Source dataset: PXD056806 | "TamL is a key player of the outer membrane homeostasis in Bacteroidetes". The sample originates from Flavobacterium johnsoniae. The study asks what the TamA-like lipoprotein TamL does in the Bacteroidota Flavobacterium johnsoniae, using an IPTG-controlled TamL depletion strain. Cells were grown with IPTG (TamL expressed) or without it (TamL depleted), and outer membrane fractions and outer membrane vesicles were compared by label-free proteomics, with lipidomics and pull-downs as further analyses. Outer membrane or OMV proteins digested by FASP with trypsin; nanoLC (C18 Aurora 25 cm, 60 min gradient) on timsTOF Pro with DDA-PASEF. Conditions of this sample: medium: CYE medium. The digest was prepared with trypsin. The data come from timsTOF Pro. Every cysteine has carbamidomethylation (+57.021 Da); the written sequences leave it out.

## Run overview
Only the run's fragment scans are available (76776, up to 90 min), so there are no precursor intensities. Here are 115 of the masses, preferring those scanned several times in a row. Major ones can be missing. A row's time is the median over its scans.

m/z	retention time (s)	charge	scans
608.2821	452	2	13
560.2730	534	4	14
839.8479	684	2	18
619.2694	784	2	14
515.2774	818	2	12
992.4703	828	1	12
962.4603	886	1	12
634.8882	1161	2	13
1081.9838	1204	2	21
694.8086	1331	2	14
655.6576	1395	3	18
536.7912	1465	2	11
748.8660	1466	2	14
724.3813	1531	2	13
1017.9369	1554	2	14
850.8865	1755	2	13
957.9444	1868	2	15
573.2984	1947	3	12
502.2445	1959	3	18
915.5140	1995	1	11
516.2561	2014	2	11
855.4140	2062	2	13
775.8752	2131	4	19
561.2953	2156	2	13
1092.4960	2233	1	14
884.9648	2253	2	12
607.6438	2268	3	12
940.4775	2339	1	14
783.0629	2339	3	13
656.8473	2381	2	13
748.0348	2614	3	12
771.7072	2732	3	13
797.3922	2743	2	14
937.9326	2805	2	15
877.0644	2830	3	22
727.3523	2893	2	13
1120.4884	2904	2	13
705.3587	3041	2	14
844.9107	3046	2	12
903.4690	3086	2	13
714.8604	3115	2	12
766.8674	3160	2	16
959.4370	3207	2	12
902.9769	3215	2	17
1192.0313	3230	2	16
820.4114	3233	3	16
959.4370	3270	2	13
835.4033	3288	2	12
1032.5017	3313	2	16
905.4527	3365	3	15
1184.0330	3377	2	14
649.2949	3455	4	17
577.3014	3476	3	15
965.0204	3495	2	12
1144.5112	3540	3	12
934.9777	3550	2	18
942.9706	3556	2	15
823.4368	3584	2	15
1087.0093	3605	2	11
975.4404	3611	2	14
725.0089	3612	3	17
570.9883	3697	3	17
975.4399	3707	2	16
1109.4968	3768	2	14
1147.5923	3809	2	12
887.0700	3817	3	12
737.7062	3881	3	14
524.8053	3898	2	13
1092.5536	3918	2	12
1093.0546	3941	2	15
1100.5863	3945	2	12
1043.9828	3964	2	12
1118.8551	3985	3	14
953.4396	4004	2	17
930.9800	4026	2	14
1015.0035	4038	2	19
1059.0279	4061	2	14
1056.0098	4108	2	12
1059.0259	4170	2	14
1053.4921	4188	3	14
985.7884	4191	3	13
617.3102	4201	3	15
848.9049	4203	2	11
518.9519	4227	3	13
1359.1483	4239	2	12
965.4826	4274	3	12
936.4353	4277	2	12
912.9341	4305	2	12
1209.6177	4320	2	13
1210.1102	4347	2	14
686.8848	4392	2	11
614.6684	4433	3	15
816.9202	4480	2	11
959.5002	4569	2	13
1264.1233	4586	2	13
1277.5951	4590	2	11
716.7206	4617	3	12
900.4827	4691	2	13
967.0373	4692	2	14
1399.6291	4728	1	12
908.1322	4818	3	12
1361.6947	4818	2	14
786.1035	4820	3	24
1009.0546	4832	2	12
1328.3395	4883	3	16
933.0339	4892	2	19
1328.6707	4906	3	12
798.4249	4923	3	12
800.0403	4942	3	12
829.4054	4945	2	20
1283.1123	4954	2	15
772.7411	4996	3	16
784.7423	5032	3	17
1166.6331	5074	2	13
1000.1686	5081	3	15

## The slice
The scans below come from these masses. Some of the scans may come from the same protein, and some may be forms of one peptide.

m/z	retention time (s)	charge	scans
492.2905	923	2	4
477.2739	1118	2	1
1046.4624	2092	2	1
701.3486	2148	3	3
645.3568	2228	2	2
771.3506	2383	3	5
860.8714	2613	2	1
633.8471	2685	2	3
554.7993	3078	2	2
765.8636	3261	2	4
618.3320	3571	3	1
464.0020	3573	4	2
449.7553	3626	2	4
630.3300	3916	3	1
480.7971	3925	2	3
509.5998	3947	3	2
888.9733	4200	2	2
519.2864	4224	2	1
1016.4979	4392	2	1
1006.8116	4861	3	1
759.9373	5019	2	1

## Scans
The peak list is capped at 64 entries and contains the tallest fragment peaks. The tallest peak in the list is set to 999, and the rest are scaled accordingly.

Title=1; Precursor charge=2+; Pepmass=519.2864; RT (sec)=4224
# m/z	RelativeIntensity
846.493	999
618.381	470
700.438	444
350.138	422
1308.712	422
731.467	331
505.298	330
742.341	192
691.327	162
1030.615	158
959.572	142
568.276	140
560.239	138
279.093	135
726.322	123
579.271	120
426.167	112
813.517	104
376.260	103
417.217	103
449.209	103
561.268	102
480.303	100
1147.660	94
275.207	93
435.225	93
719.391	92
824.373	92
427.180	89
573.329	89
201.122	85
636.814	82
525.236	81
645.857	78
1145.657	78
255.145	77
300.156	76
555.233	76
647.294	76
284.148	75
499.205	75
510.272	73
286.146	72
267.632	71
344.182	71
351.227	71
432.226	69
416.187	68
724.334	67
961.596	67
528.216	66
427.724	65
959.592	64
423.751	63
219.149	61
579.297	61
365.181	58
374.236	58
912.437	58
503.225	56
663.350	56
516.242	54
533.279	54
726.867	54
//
Best candidate: no confident match
Some peaks fit a peptide that may have been co-isolated: VFYDAIDIIETKK, charge 3, m/z 518.95; its peaks: 275.207 = y2 | 505.298 = y4 | 525.236 = b4 | 618.381 = y5 | 731.467 = y6 | 846.493 = y7 | 959.572 = y8 | 1030.615 = y9 | 1308.712 = y11

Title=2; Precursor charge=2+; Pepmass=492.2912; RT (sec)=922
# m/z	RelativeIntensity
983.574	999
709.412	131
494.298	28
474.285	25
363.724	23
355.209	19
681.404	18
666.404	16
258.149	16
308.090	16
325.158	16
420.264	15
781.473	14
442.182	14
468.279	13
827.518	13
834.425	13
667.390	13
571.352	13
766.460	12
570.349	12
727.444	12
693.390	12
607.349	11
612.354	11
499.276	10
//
Best candidate: SGLPLRGQR
Match probability: 0.90
Next best: -
From: Small ribosomal subunit protein uS13 (rpsM, A5FN18)
Peak labels: 258.149 = b3 | 355.209 = y6-NH3²⁺ | 363.724 = y6²⁺ | 420.264 = y7²⁺ | 468.279 = b5 | 499.276 = y4-NH3 | 607.349 = b6-NH3 | 612.354 = y5-NH3 | 681.404 = b7 | 709.412 = y6-NH3 | 983.574 = parent

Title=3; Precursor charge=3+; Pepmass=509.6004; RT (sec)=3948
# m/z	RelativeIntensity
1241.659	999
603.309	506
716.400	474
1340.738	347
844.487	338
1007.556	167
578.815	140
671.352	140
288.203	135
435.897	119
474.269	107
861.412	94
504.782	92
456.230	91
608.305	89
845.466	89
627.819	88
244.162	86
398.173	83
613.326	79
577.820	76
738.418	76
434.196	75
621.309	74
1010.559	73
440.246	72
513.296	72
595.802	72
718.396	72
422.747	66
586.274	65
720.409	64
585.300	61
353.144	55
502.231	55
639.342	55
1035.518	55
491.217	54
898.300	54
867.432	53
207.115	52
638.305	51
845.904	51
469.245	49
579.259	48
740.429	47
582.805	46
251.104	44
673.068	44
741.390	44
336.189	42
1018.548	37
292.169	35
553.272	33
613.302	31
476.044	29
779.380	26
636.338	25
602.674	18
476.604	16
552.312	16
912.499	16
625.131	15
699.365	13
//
Best candidate: DAVSFYKIEGELR
Match probability: 0.99
Next best: -
From: Small ribosomal subunit protein uS13 (rpsM, A5FN18)
Peak labels: 288.203 = y2 | 292.169 = int. YK | 398.173 = int. SFY | 422.747 = y7²⁺ | 474.269 = y4 | 502.231 = b5-H2O | 577.820 = y9²⁺ | 585.300 = y5-H2O | 586.274 = y5-NH3 | 603.309 = y5 | 699.365 = y6-NH3 | 716.400 = y6 | 844.487 = y7 | 1007.556 = y8 | 1035.518 = b9-H2O | 1241.659 = y10 | 1340.738 = y11

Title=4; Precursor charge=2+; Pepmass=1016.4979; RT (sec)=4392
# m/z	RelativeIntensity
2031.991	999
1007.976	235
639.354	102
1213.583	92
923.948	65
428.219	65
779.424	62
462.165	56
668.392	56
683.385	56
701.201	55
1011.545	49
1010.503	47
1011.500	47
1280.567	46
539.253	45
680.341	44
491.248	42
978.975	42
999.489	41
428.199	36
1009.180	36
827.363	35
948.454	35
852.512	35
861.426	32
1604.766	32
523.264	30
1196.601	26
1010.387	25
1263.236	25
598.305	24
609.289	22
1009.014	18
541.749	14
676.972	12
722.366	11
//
Best candidate: QGLEEYVSDCVIVLDHR
Match probability: 0.90
Next best: -
From: non-specific serine/threonine protein kinase (Fjoh_4008, A5FCQ4)
Peak labels: 428.219 = b4 | 462.165 = int. VSDC | 523.264 = y4-NH3 | 539.253 = b5-H2O | 598.305 = y10-H2O²⁺ | 639.354 = y5 | 923.948 = y15²⁺ | 1007.976 = parent-NH3²⁺ | 1011.545 = y8 | 1213.583 = y10 | 1280.567 = b11 | 1604.766 = y13

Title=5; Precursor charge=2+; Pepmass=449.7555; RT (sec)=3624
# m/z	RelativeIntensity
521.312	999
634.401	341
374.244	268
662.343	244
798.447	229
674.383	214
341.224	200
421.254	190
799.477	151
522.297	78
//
Best candidate: TYIFGLGK
Match probability: 0.85
Next best: something unlisted (0.15)
From: Small ribosomal subunit protein uS13 (rpsM, A5FN18)
Peak labels: 374.244 = y4 | 521.312 = y5 | 634.401 = y6

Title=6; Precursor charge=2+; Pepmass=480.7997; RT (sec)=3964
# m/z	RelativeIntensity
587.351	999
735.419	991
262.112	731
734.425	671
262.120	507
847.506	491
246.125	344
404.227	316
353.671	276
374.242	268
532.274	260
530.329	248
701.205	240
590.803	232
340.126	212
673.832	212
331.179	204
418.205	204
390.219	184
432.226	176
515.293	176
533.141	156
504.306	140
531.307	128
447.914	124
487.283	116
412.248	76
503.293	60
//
Best candidate: LIFGGVGLGK
Match probability: 0.99
Next best: -
From: Chromosomal replication initiator protein DnaA (dnaA, A0A1J7BZ45)
Peak labels: 262.120 = int. FGG | 374.242 = b3 | 530.329 = y6 | 587.351 = b6 | 734.425 = y8 | 847.506 = y9

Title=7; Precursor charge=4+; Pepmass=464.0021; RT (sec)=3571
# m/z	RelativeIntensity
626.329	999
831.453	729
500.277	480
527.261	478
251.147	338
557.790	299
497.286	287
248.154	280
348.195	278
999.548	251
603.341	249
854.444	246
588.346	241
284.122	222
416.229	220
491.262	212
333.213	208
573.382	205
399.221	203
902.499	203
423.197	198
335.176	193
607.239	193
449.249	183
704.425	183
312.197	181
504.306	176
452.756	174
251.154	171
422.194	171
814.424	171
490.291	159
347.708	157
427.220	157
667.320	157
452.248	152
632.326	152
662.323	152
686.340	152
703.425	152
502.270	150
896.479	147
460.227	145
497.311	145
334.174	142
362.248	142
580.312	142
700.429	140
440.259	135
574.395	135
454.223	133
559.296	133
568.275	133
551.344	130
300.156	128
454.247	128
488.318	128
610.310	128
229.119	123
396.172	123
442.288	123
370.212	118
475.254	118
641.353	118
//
Best candidate: VIHFEIDPAEVDKNVK
Match probability: 0.99
Next best: -
From: Acetolactate synthase (SAMN05444388_110124, A0A1M5ST43)
Peak labels: 284.122 = int. DPA | 300.156 = int. AEV | 370.212 = b6²⁺ | 416.229 = y7²⁺ | 488.318 = y4 | 491.262 = y9-H2O²⁺ | 497.286 = b4 | 500.277 = y9²⁺ | 527.261 = int. IHFE | 557.790 = y10²⁺ | 603.341 = y5 | 626.329 = b5 | 814.424 = y7-NH3 | 831.453 = y7 | 854.444 = b7 | 902.499 = y8 | 999.548 = y9

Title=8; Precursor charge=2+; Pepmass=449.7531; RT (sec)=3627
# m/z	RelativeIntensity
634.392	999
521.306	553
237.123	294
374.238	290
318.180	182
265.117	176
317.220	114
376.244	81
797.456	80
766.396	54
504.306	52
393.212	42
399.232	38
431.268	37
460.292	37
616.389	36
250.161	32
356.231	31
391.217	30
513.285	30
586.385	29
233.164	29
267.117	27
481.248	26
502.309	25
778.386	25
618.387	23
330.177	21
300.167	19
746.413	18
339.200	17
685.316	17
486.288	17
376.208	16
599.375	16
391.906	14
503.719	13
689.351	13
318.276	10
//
Same precursor as scan 5 and at about the same time. The peaks in common include scan 5's y4, y5 and y6.
Best candidate: TYIFGLGK
Match probability: 0.99
Next best: -
From: Small ribosomal subunit protein uS13 (rpsM, A5FN18)
Peak labels: 237.123 = a2 | 265.117 = b2 | 317.220 = y3 | 318.180 = int. IFG | 356.231 = y4-H2O | 374.238 = y4 | 399.232 = y7²⁺ | 431.268 = int. IFGL | 481.248 = int. YIFG | 521.306 = y5 | 634.392 = y6 | 797.456 = y7

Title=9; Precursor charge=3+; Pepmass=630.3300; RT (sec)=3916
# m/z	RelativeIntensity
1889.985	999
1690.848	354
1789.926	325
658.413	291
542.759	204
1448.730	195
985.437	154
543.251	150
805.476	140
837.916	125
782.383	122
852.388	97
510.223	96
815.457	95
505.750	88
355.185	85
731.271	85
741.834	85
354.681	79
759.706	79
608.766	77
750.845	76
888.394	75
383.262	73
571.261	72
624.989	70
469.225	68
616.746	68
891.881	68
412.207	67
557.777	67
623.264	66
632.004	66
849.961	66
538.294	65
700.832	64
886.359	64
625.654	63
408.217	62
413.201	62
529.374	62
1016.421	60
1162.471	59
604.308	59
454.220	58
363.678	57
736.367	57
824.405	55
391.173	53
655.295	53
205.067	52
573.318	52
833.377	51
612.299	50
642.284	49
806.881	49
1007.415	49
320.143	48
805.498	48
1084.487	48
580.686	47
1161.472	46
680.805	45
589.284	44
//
Best candidate: VVKDHEDNFFEGVLIK
Match probability: 0.99
Next best: -
From: DUF1963 domain-containing protein (Fjoh_4149, A5FCC0)
Peak labels: 354.681 = b6²⁺ | 412.207 = b7²⁺ | 469.225 = b8²⁺ | 529.374 = y5 | 542.759 = b9²⁺ | 658.413 = y6 | 680.805 = b11²⁺ | 805.476 = y7 | 806.881 = b14-NH3²⁺ | 1084.487 = b9 | 1690.848 = y14 | 1789.926 = y15

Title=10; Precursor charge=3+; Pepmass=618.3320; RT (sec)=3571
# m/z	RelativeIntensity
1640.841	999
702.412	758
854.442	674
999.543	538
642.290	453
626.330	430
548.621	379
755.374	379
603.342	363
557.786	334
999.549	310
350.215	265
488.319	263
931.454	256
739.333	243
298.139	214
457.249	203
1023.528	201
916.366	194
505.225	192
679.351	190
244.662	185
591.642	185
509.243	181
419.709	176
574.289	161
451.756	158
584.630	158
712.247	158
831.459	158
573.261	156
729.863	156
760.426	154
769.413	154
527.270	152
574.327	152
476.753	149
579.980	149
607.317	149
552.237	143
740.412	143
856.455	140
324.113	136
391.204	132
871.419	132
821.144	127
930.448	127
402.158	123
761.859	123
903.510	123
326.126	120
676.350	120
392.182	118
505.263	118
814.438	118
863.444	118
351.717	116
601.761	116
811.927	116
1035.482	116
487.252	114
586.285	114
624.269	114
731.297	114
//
Same neutral mass as scan 7, in a different charge state and at about the same time. Shared peaks include that scan's b5, b7, y4, y5, y7, y9 and y10²⁺.
Best candidate: VIHFEIDPAEVDKNVK
Match probability: 0.99
Next best: -
From: Acetolactate synthase (SAMN05444388_110124, A0A1M5ST43)
Peak labels: 244.662 = y4²⁺ | 298.139 = int. PAE | 350.215 = b3 | 351.717 = y6²⁺ | 451.756 = y8²⁺ | 488.319 = y4 | 557.786 = y10²⁺ | 603.342 = y5 | 626.330 = b5 | 702.412 = y6 | 811.927 = y14-H2O²⁺ | 814.438 = y7-NH3 | 831.459 = y7 | 854.442 = b7 | 999.549 = y9 | 1640.841 = y14

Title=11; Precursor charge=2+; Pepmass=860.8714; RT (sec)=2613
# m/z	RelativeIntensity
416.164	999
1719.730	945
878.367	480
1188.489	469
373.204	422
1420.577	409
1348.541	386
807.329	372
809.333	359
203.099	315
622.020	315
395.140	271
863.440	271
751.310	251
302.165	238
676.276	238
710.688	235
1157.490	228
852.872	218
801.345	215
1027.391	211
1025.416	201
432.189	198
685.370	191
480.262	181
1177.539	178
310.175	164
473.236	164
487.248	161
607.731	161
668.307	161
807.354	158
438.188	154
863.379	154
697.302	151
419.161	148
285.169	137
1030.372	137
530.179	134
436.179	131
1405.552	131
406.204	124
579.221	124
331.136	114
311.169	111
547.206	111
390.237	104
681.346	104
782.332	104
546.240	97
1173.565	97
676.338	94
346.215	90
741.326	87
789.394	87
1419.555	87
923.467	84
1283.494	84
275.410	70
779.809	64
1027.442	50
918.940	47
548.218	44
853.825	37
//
Best candidate: TTVACYFANEQCEK
Match probability: 0.99
Next best: -
From: non-specific serine/threonine protein kinase (Fjoh_4008, A5FCQ4)
Peak labels: 203.099 = b2 | 302.165 = b3 | 373.204 = b4 | 419.161 = y3-NH3 | 432.189 = int. TVAC | 436.179 = y3 | 546.240 = y4-H2O | 547.206 = y4-NH3 | 751.310 = y12-NH3²⁺ | 801.345 = y13-H2O²⁺ | 807.329 = y6 | 878.367 = y7 | 1025.416 = y8 | 1157.490 = b10 | 1188.489 = y9 | 1348.541 = y10 | 1419.555 = y11

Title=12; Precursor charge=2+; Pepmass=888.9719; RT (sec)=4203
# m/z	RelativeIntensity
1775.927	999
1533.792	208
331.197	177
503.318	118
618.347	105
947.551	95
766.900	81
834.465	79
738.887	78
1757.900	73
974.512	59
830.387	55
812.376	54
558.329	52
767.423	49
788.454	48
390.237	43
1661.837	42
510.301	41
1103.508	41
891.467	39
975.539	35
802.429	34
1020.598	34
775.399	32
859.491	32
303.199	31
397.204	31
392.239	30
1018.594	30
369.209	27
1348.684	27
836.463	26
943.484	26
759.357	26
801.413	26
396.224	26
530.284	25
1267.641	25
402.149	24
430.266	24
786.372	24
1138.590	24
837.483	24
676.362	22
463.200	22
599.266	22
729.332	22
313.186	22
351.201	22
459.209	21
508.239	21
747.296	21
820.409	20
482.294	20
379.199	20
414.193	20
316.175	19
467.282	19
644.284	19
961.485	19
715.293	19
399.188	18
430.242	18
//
Best candidate: SVELTDNALYIQVPSK
Match probability: 0.90
Next best: -
From: Chromosomal replication initiator protein DnaA (dnaA, A0A1J7BZ45)
Peak labels: 313.186 = y3-H2O | 331.197 = y3 | 430.266 = y4 | 530.284 = b5 | 558.329 = y5 | 759.357 = b7 | 812.376 = b8-H2O | 830.387 = b8 | 834.465 = y7 | 836.463 = y15-H2O²⁺ | 943.484 = b9 | 947.551 = y8 | 1018.594 = y9
Looks chimeric with: IEGPIQYDAAVDLSVGK, charge 2, m/z 887.96; its peaks: 390.237 = y4 | 503.318 = y5 | 618.347 = y6 | 788.454 = y8 | 801.413 = b7 | 859.491 = y9 | 974.512 = y10 | 1661.837 = y16

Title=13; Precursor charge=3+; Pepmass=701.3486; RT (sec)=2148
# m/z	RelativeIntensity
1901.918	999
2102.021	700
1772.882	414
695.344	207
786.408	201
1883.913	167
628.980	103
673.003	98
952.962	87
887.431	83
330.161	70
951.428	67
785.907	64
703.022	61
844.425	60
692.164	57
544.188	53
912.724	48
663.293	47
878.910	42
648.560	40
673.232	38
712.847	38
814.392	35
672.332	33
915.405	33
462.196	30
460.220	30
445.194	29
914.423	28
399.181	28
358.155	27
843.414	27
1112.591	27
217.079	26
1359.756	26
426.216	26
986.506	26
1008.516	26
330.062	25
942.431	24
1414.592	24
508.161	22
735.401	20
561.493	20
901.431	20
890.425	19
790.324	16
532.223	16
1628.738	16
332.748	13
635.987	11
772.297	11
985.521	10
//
Best candidate: no reliable match

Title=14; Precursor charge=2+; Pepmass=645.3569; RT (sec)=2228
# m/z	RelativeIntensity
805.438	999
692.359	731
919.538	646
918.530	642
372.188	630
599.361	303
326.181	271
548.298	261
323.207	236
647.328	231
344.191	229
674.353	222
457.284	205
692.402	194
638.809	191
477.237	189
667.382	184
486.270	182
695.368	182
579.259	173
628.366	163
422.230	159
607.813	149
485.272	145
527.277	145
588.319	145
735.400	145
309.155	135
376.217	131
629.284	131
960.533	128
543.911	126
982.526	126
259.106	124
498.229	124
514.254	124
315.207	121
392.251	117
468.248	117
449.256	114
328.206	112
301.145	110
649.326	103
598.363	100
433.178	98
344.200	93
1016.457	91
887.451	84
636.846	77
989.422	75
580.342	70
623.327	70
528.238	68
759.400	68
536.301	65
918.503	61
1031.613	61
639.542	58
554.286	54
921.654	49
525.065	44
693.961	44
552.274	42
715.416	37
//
Best candidate: GSNILISGTAGTAK
Match probability: 0.90
Next best: -
From: non-specific serine/threonine protein kinase (Fjoh_4008, A5FCQ4)
Peak labels: 259.106 = b3 | 344.191 = a4 | 372.188 = b4 | 376.217 = y4 | 468.248 = b5-NH3 | 485.272 = b5 | 548.298 = y6 | 580.342 = b6-H2O | 598.363 = b6 | 636.846 = parent-NH3²⁺ | 667.382 = b7-H2O | 674.353 = y8-H2O | 692.359 = y8 | 805.438 = y9 | 918.530 = y10 | 919.538 = y10 iso1 | 1031.613 = y11

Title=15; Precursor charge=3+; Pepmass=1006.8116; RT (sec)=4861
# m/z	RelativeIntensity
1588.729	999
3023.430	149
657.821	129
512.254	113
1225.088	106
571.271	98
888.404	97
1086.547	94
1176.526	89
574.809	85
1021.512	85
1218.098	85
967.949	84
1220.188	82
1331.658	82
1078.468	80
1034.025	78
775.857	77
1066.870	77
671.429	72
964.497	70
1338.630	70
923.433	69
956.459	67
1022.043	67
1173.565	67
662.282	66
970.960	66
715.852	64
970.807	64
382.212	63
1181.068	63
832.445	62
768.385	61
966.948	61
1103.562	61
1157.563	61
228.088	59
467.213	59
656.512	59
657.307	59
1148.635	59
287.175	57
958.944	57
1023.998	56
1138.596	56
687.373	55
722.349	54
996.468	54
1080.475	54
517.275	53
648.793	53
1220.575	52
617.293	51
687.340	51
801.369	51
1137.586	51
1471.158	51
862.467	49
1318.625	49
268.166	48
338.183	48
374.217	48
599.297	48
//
Best candidate: LDNEVSSDIISTGVPGLNEMFNSGGFYR
Match probability: 0.90
Next best: -
From: non-specific serine/threonine protein kinase (Fjoh_4008, A5FCQ4)
Peak labels: 268.166 = int. PGL | 338.183 = y2 | 382.212 = int. PGLN | 571.271 = b5 | 599.297 = y5 | 923.433 = y17²⁺ | 966.948 = y18²⁺ | 1078.468 = y9 | 1086.547 = b10 | 1173.565 = b11 | 1181.068 = y22²⁺ | 1331.658 = b13 | 1338.630 = y25²⁺ | 1588.729 = y14

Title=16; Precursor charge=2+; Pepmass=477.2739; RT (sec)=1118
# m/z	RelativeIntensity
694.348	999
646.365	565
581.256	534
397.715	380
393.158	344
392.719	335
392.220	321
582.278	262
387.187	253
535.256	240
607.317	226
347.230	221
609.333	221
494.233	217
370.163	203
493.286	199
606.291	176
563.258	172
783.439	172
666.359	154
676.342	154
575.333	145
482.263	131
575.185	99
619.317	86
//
Best candidate: LGHAIDSIK
Match probability: 0.99
Next best: -
From: non-specific serine/threonine protein kinase (Fjoh_4008, A5FCQ4)
Peak labels: 347.230 = y3 | 387.187 = int. AIDS | 392.220 = y7²⁺ | 575.333 = y5 | 607.317 = b6 | 646.365 = y6 | 676.342 = b7-H2O | 694.348 = b7 | 783.439 = y7

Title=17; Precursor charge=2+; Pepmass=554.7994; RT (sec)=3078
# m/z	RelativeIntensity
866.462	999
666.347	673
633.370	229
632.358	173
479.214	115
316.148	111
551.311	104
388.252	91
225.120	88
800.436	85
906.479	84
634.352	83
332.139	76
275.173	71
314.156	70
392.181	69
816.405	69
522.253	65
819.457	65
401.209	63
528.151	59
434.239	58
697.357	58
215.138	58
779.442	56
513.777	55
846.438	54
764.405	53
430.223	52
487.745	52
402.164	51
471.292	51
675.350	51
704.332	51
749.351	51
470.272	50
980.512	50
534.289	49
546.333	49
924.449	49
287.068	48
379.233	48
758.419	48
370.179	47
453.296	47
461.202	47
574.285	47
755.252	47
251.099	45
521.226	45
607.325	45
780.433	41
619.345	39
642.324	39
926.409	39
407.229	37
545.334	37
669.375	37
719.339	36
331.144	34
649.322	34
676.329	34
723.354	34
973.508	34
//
Best candidate: EISIDYIQK
Match probability: 0.99
Next best: -
From: Chromosomal replication initiator protein DnaA (dnaA, A0A1J7BZ45)
Peak labels: 215.138 = a2 | 225.120 = b2-H2O | 275.173 = y2 | 316.148 = int. SID | 388.252 = y3 | 392.181 = int. IDY | 479.214 = int. SIDY | 534.289 = y4-NH3 | 551.311 = y4 | 649.322 = y5-NH3 | 666.347 = y5 | 779.442 = y6 | 816.405 = b7-H2O | 866.462 = y7

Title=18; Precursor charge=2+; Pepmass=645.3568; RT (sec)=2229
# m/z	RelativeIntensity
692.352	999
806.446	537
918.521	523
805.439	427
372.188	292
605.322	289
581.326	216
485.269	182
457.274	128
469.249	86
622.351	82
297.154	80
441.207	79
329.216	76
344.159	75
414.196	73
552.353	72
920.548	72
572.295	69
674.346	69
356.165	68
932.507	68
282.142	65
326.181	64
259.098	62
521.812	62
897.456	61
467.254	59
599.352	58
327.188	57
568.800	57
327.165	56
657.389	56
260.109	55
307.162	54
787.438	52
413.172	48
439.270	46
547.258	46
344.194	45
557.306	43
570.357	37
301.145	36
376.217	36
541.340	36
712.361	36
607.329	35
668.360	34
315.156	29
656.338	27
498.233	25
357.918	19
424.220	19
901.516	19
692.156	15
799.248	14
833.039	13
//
Same precursor as scan 14 and at about the same time. Recurring here: that scan's b4, b5, y4, y8, y9 and y10.
Best candidate: GSNILISGTAGTAK
Match probability: 0.90
Next best: -
From: non-specific serine/threonine protein kinase (Fjoh_4008, A5FCQ4)
Peak labels: 344.194 = a4 | 372.188 = b4 | 376.217 = y4 | 457.274 = a5 | 467.254 = b5-H2O | 485.269 = b5 | 581.326 = b6-NH3 | 605.322 = y7 | 668.360 = b7-NH3 | 674.346 = y8-H2O | 692.352 = y8 | 805.439 = y9 | 897.456 = b10-NH3 | 918.521 = y10

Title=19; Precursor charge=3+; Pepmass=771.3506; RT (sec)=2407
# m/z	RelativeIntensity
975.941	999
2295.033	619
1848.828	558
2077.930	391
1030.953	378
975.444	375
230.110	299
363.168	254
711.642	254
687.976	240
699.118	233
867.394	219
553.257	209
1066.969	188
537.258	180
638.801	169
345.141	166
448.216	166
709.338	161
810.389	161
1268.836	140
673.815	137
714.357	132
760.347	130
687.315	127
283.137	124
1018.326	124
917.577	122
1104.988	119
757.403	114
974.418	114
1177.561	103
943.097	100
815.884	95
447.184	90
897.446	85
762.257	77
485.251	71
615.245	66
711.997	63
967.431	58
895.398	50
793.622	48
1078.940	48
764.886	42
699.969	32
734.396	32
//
Best candidate: unknown

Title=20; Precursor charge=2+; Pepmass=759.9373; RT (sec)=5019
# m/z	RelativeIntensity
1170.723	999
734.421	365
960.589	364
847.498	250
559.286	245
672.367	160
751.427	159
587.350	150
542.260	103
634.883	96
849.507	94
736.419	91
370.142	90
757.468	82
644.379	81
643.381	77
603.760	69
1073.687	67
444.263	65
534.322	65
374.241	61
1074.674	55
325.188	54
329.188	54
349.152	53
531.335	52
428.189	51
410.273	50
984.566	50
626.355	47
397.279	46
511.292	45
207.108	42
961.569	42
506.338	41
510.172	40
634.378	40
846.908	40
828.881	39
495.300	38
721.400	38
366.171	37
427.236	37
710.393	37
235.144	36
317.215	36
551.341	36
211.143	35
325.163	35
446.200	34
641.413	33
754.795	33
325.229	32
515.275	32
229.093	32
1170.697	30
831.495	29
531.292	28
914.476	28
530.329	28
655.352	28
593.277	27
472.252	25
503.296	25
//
Against scan 6, this peptide measures about 558.28 Da heavier. The peaks in common include that scan's y6, y8 and y9.
Best candidate: SFNPLLIFGGVGLGK
Match probability: 0.99
Next best: -
From: Chromosomal replication initiator protein DnaA (dnaA, A0A1J7BZ45)
Peak labels: 211.143 = int. PL | 317.215 = y3 | 325.188 = int. NPL | 349.152 = b3 | 374.241 = y4 | 428.189 = b4-H2O | 446.200 = b4 | 472.252 = int. FNPL | 530.329 = y6 | 531.292 = a5 | 542.260 = b5-NH3 | 559.286 = b5 | 587.350 = y7 | 634.378 = y13-NH3²⁺ | 644.379 = a6 | 655.352 = b6-NH3 | 672.367 = b6 | 734.421 = y8 | 751.427 = parent-NH3²⁺ | 847.498 = y9 | 960.589 = y10 | 1073.687 = y11 | 1170.723 = y12

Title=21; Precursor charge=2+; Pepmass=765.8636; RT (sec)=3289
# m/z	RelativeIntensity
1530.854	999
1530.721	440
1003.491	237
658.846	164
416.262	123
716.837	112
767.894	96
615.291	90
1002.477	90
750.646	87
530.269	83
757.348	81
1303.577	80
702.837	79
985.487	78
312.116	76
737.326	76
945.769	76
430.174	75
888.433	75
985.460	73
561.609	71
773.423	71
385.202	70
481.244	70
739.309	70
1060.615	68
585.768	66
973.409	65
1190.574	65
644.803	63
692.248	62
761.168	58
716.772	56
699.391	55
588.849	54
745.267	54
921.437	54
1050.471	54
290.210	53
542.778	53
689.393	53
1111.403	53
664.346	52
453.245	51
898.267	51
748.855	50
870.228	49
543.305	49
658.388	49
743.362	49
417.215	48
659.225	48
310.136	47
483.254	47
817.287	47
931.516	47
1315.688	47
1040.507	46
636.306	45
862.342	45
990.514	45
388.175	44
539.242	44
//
Best candidate: VQDWNDDEIGAIR
Match probability: 0.90
Next best: -
From: Small ribosomal subunit protein uS13 (rpsM, A5FN18)
Peak labels: 416.262 = y4 | 658.388 = y6 | 757.348 = parent-NH3²⁺ | 773.423 = y7 | 888.433 = y8 | 985.460 = y9-NH3 | 1002.477 = y9 | 1303.577 = y11 | 1530.721 = parent

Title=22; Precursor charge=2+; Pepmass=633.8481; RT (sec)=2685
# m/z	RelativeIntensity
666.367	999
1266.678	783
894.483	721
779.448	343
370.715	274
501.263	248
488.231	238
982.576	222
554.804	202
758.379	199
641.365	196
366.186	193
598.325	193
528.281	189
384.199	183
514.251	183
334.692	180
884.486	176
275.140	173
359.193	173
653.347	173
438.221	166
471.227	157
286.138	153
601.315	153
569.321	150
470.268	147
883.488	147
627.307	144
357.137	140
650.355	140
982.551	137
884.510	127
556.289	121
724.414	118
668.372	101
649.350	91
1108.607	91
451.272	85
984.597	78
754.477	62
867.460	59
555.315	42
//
Best candidate: ASTLDIPLGHSR
Match probability: 0.99
Next best: -
From: DUF1963 domain-containing protein (Fjoh_4149, A5FCC0)
Peak labels: 438.221 = y4-H2O | 488.231 = b5 | 554.804 = y10²⁺ | 569.321 = y5 | 598.325 = y11²⁺ | 601.315 = b6 | 649.350 = y6-NH3 | 666.367 = y6 | 779.448 = y7 | 894.483 = y8 | 1108.607 = y10 | 1266.678 = parent

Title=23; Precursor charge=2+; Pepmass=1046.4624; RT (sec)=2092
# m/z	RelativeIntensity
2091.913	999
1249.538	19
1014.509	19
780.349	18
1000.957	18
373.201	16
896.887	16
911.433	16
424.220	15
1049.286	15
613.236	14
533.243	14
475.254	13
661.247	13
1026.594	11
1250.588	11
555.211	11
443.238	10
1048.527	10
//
Best candidate: TTVACYFANEQCEKNEK
Match probability: 0.60
Next best: something unlisted (0.40)
From: non-specific serine/threonine protein kinase (Fjoh_4008, A5FCQ4), if the peptide is right
Peak labels: 373.201 = b4 | 533.243 = b5 | 780.349 = y12²⁺ | 1249.538 = y10 | 2091.913 = parent

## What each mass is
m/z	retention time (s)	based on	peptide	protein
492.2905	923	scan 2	SGLPLRGQR	rpsM
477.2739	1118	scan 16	LGHAIDSIK	non-specific serine/threonine protein kinase (A5FCQ4)
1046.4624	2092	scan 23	TTVACYFANEQCEKNEK (uncertain)	non-specific serine/threonine protein kinase (A5FCQ4), if the peptide is right
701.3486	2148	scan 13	no label	-
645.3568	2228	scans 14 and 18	GSNILISGTAGTAK	non-specific serine/threonine protein kinase (A5FCQ4)
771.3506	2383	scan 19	no label	-
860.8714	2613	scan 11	TTVACYFANEQCEK	non-specific serine/threonine protein kinase (A5FCQ4)
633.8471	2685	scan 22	ASTLDIPLGHSR	DUF1963 domain-containing protein (A5FCC0)
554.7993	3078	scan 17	EISIDYIQK	dnaA
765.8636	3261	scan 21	VQDWNDDEIGAIR	rpsM
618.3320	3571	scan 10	VIHFEIDPAEVDKNVK	Acetolactate synthase (A0A1M5ST43)
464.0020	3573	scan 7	VIHFEIDPAEVDKNVK	Acetolactate synthase (A0A1M5ST43)
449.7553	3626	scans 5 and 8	TYIFGLGK	rpsM
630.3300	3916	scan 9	VVKDHEDNFFEGVLIK	DUF1963 domain-containing protein (A5FCC0)
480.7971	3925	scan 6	LIFGGVGLGK	dnaA
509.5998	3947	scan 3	DAVSFYKIEGELR	rpsM
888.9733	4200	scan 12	SVELTDNALYIQVPSK	dnaA
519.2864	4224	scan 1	no label	-
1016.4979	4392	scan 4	QGLEEYVSDCVIVLDHR	non-specific serine/threonine protein kinase (A5FCQ4)
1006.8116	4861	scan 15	LDNEVSSDIISTGVPGLNEMFNSGGFYR	non-specific serine/threonine protein kinase (A5FCQ4)
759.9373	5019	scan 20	SFNPLLIFGGVGLGK	dnaA

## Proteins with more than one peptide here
- Scans 2, 3, 5, 8 and 21: 4 peptides of Small ribosomal subunit protein uS13 (rpsM, A5FN18). These scans cover residues 20-27, 45-70 and 93-101 of its 124 residues.
- Scans 4, 11, 14, 15, 16 and 18: 5 peptides of non-specific serine/threonine protein kinase (Fjoh_4008, A5FCQ4). These scans cover residues 124-132, 186-202 and 246-301 of its 559 residues. Scan 23 may belong here too.
- Scans 6, 12, 17 and 20: 4 peptides of Chromosomal replication initiator protein DnaA (dnaA, A0A1J7BZ45). These scans cover residues 34-49, 172-186 and 381-389 of its 475 residues.
- Scans 9 and 22: 2 peptides of DUF1963 domain-containing protein (Fjoh_4149, A5FCC0). These scans cover residues 38-49 and 119-134 of its 240 residues.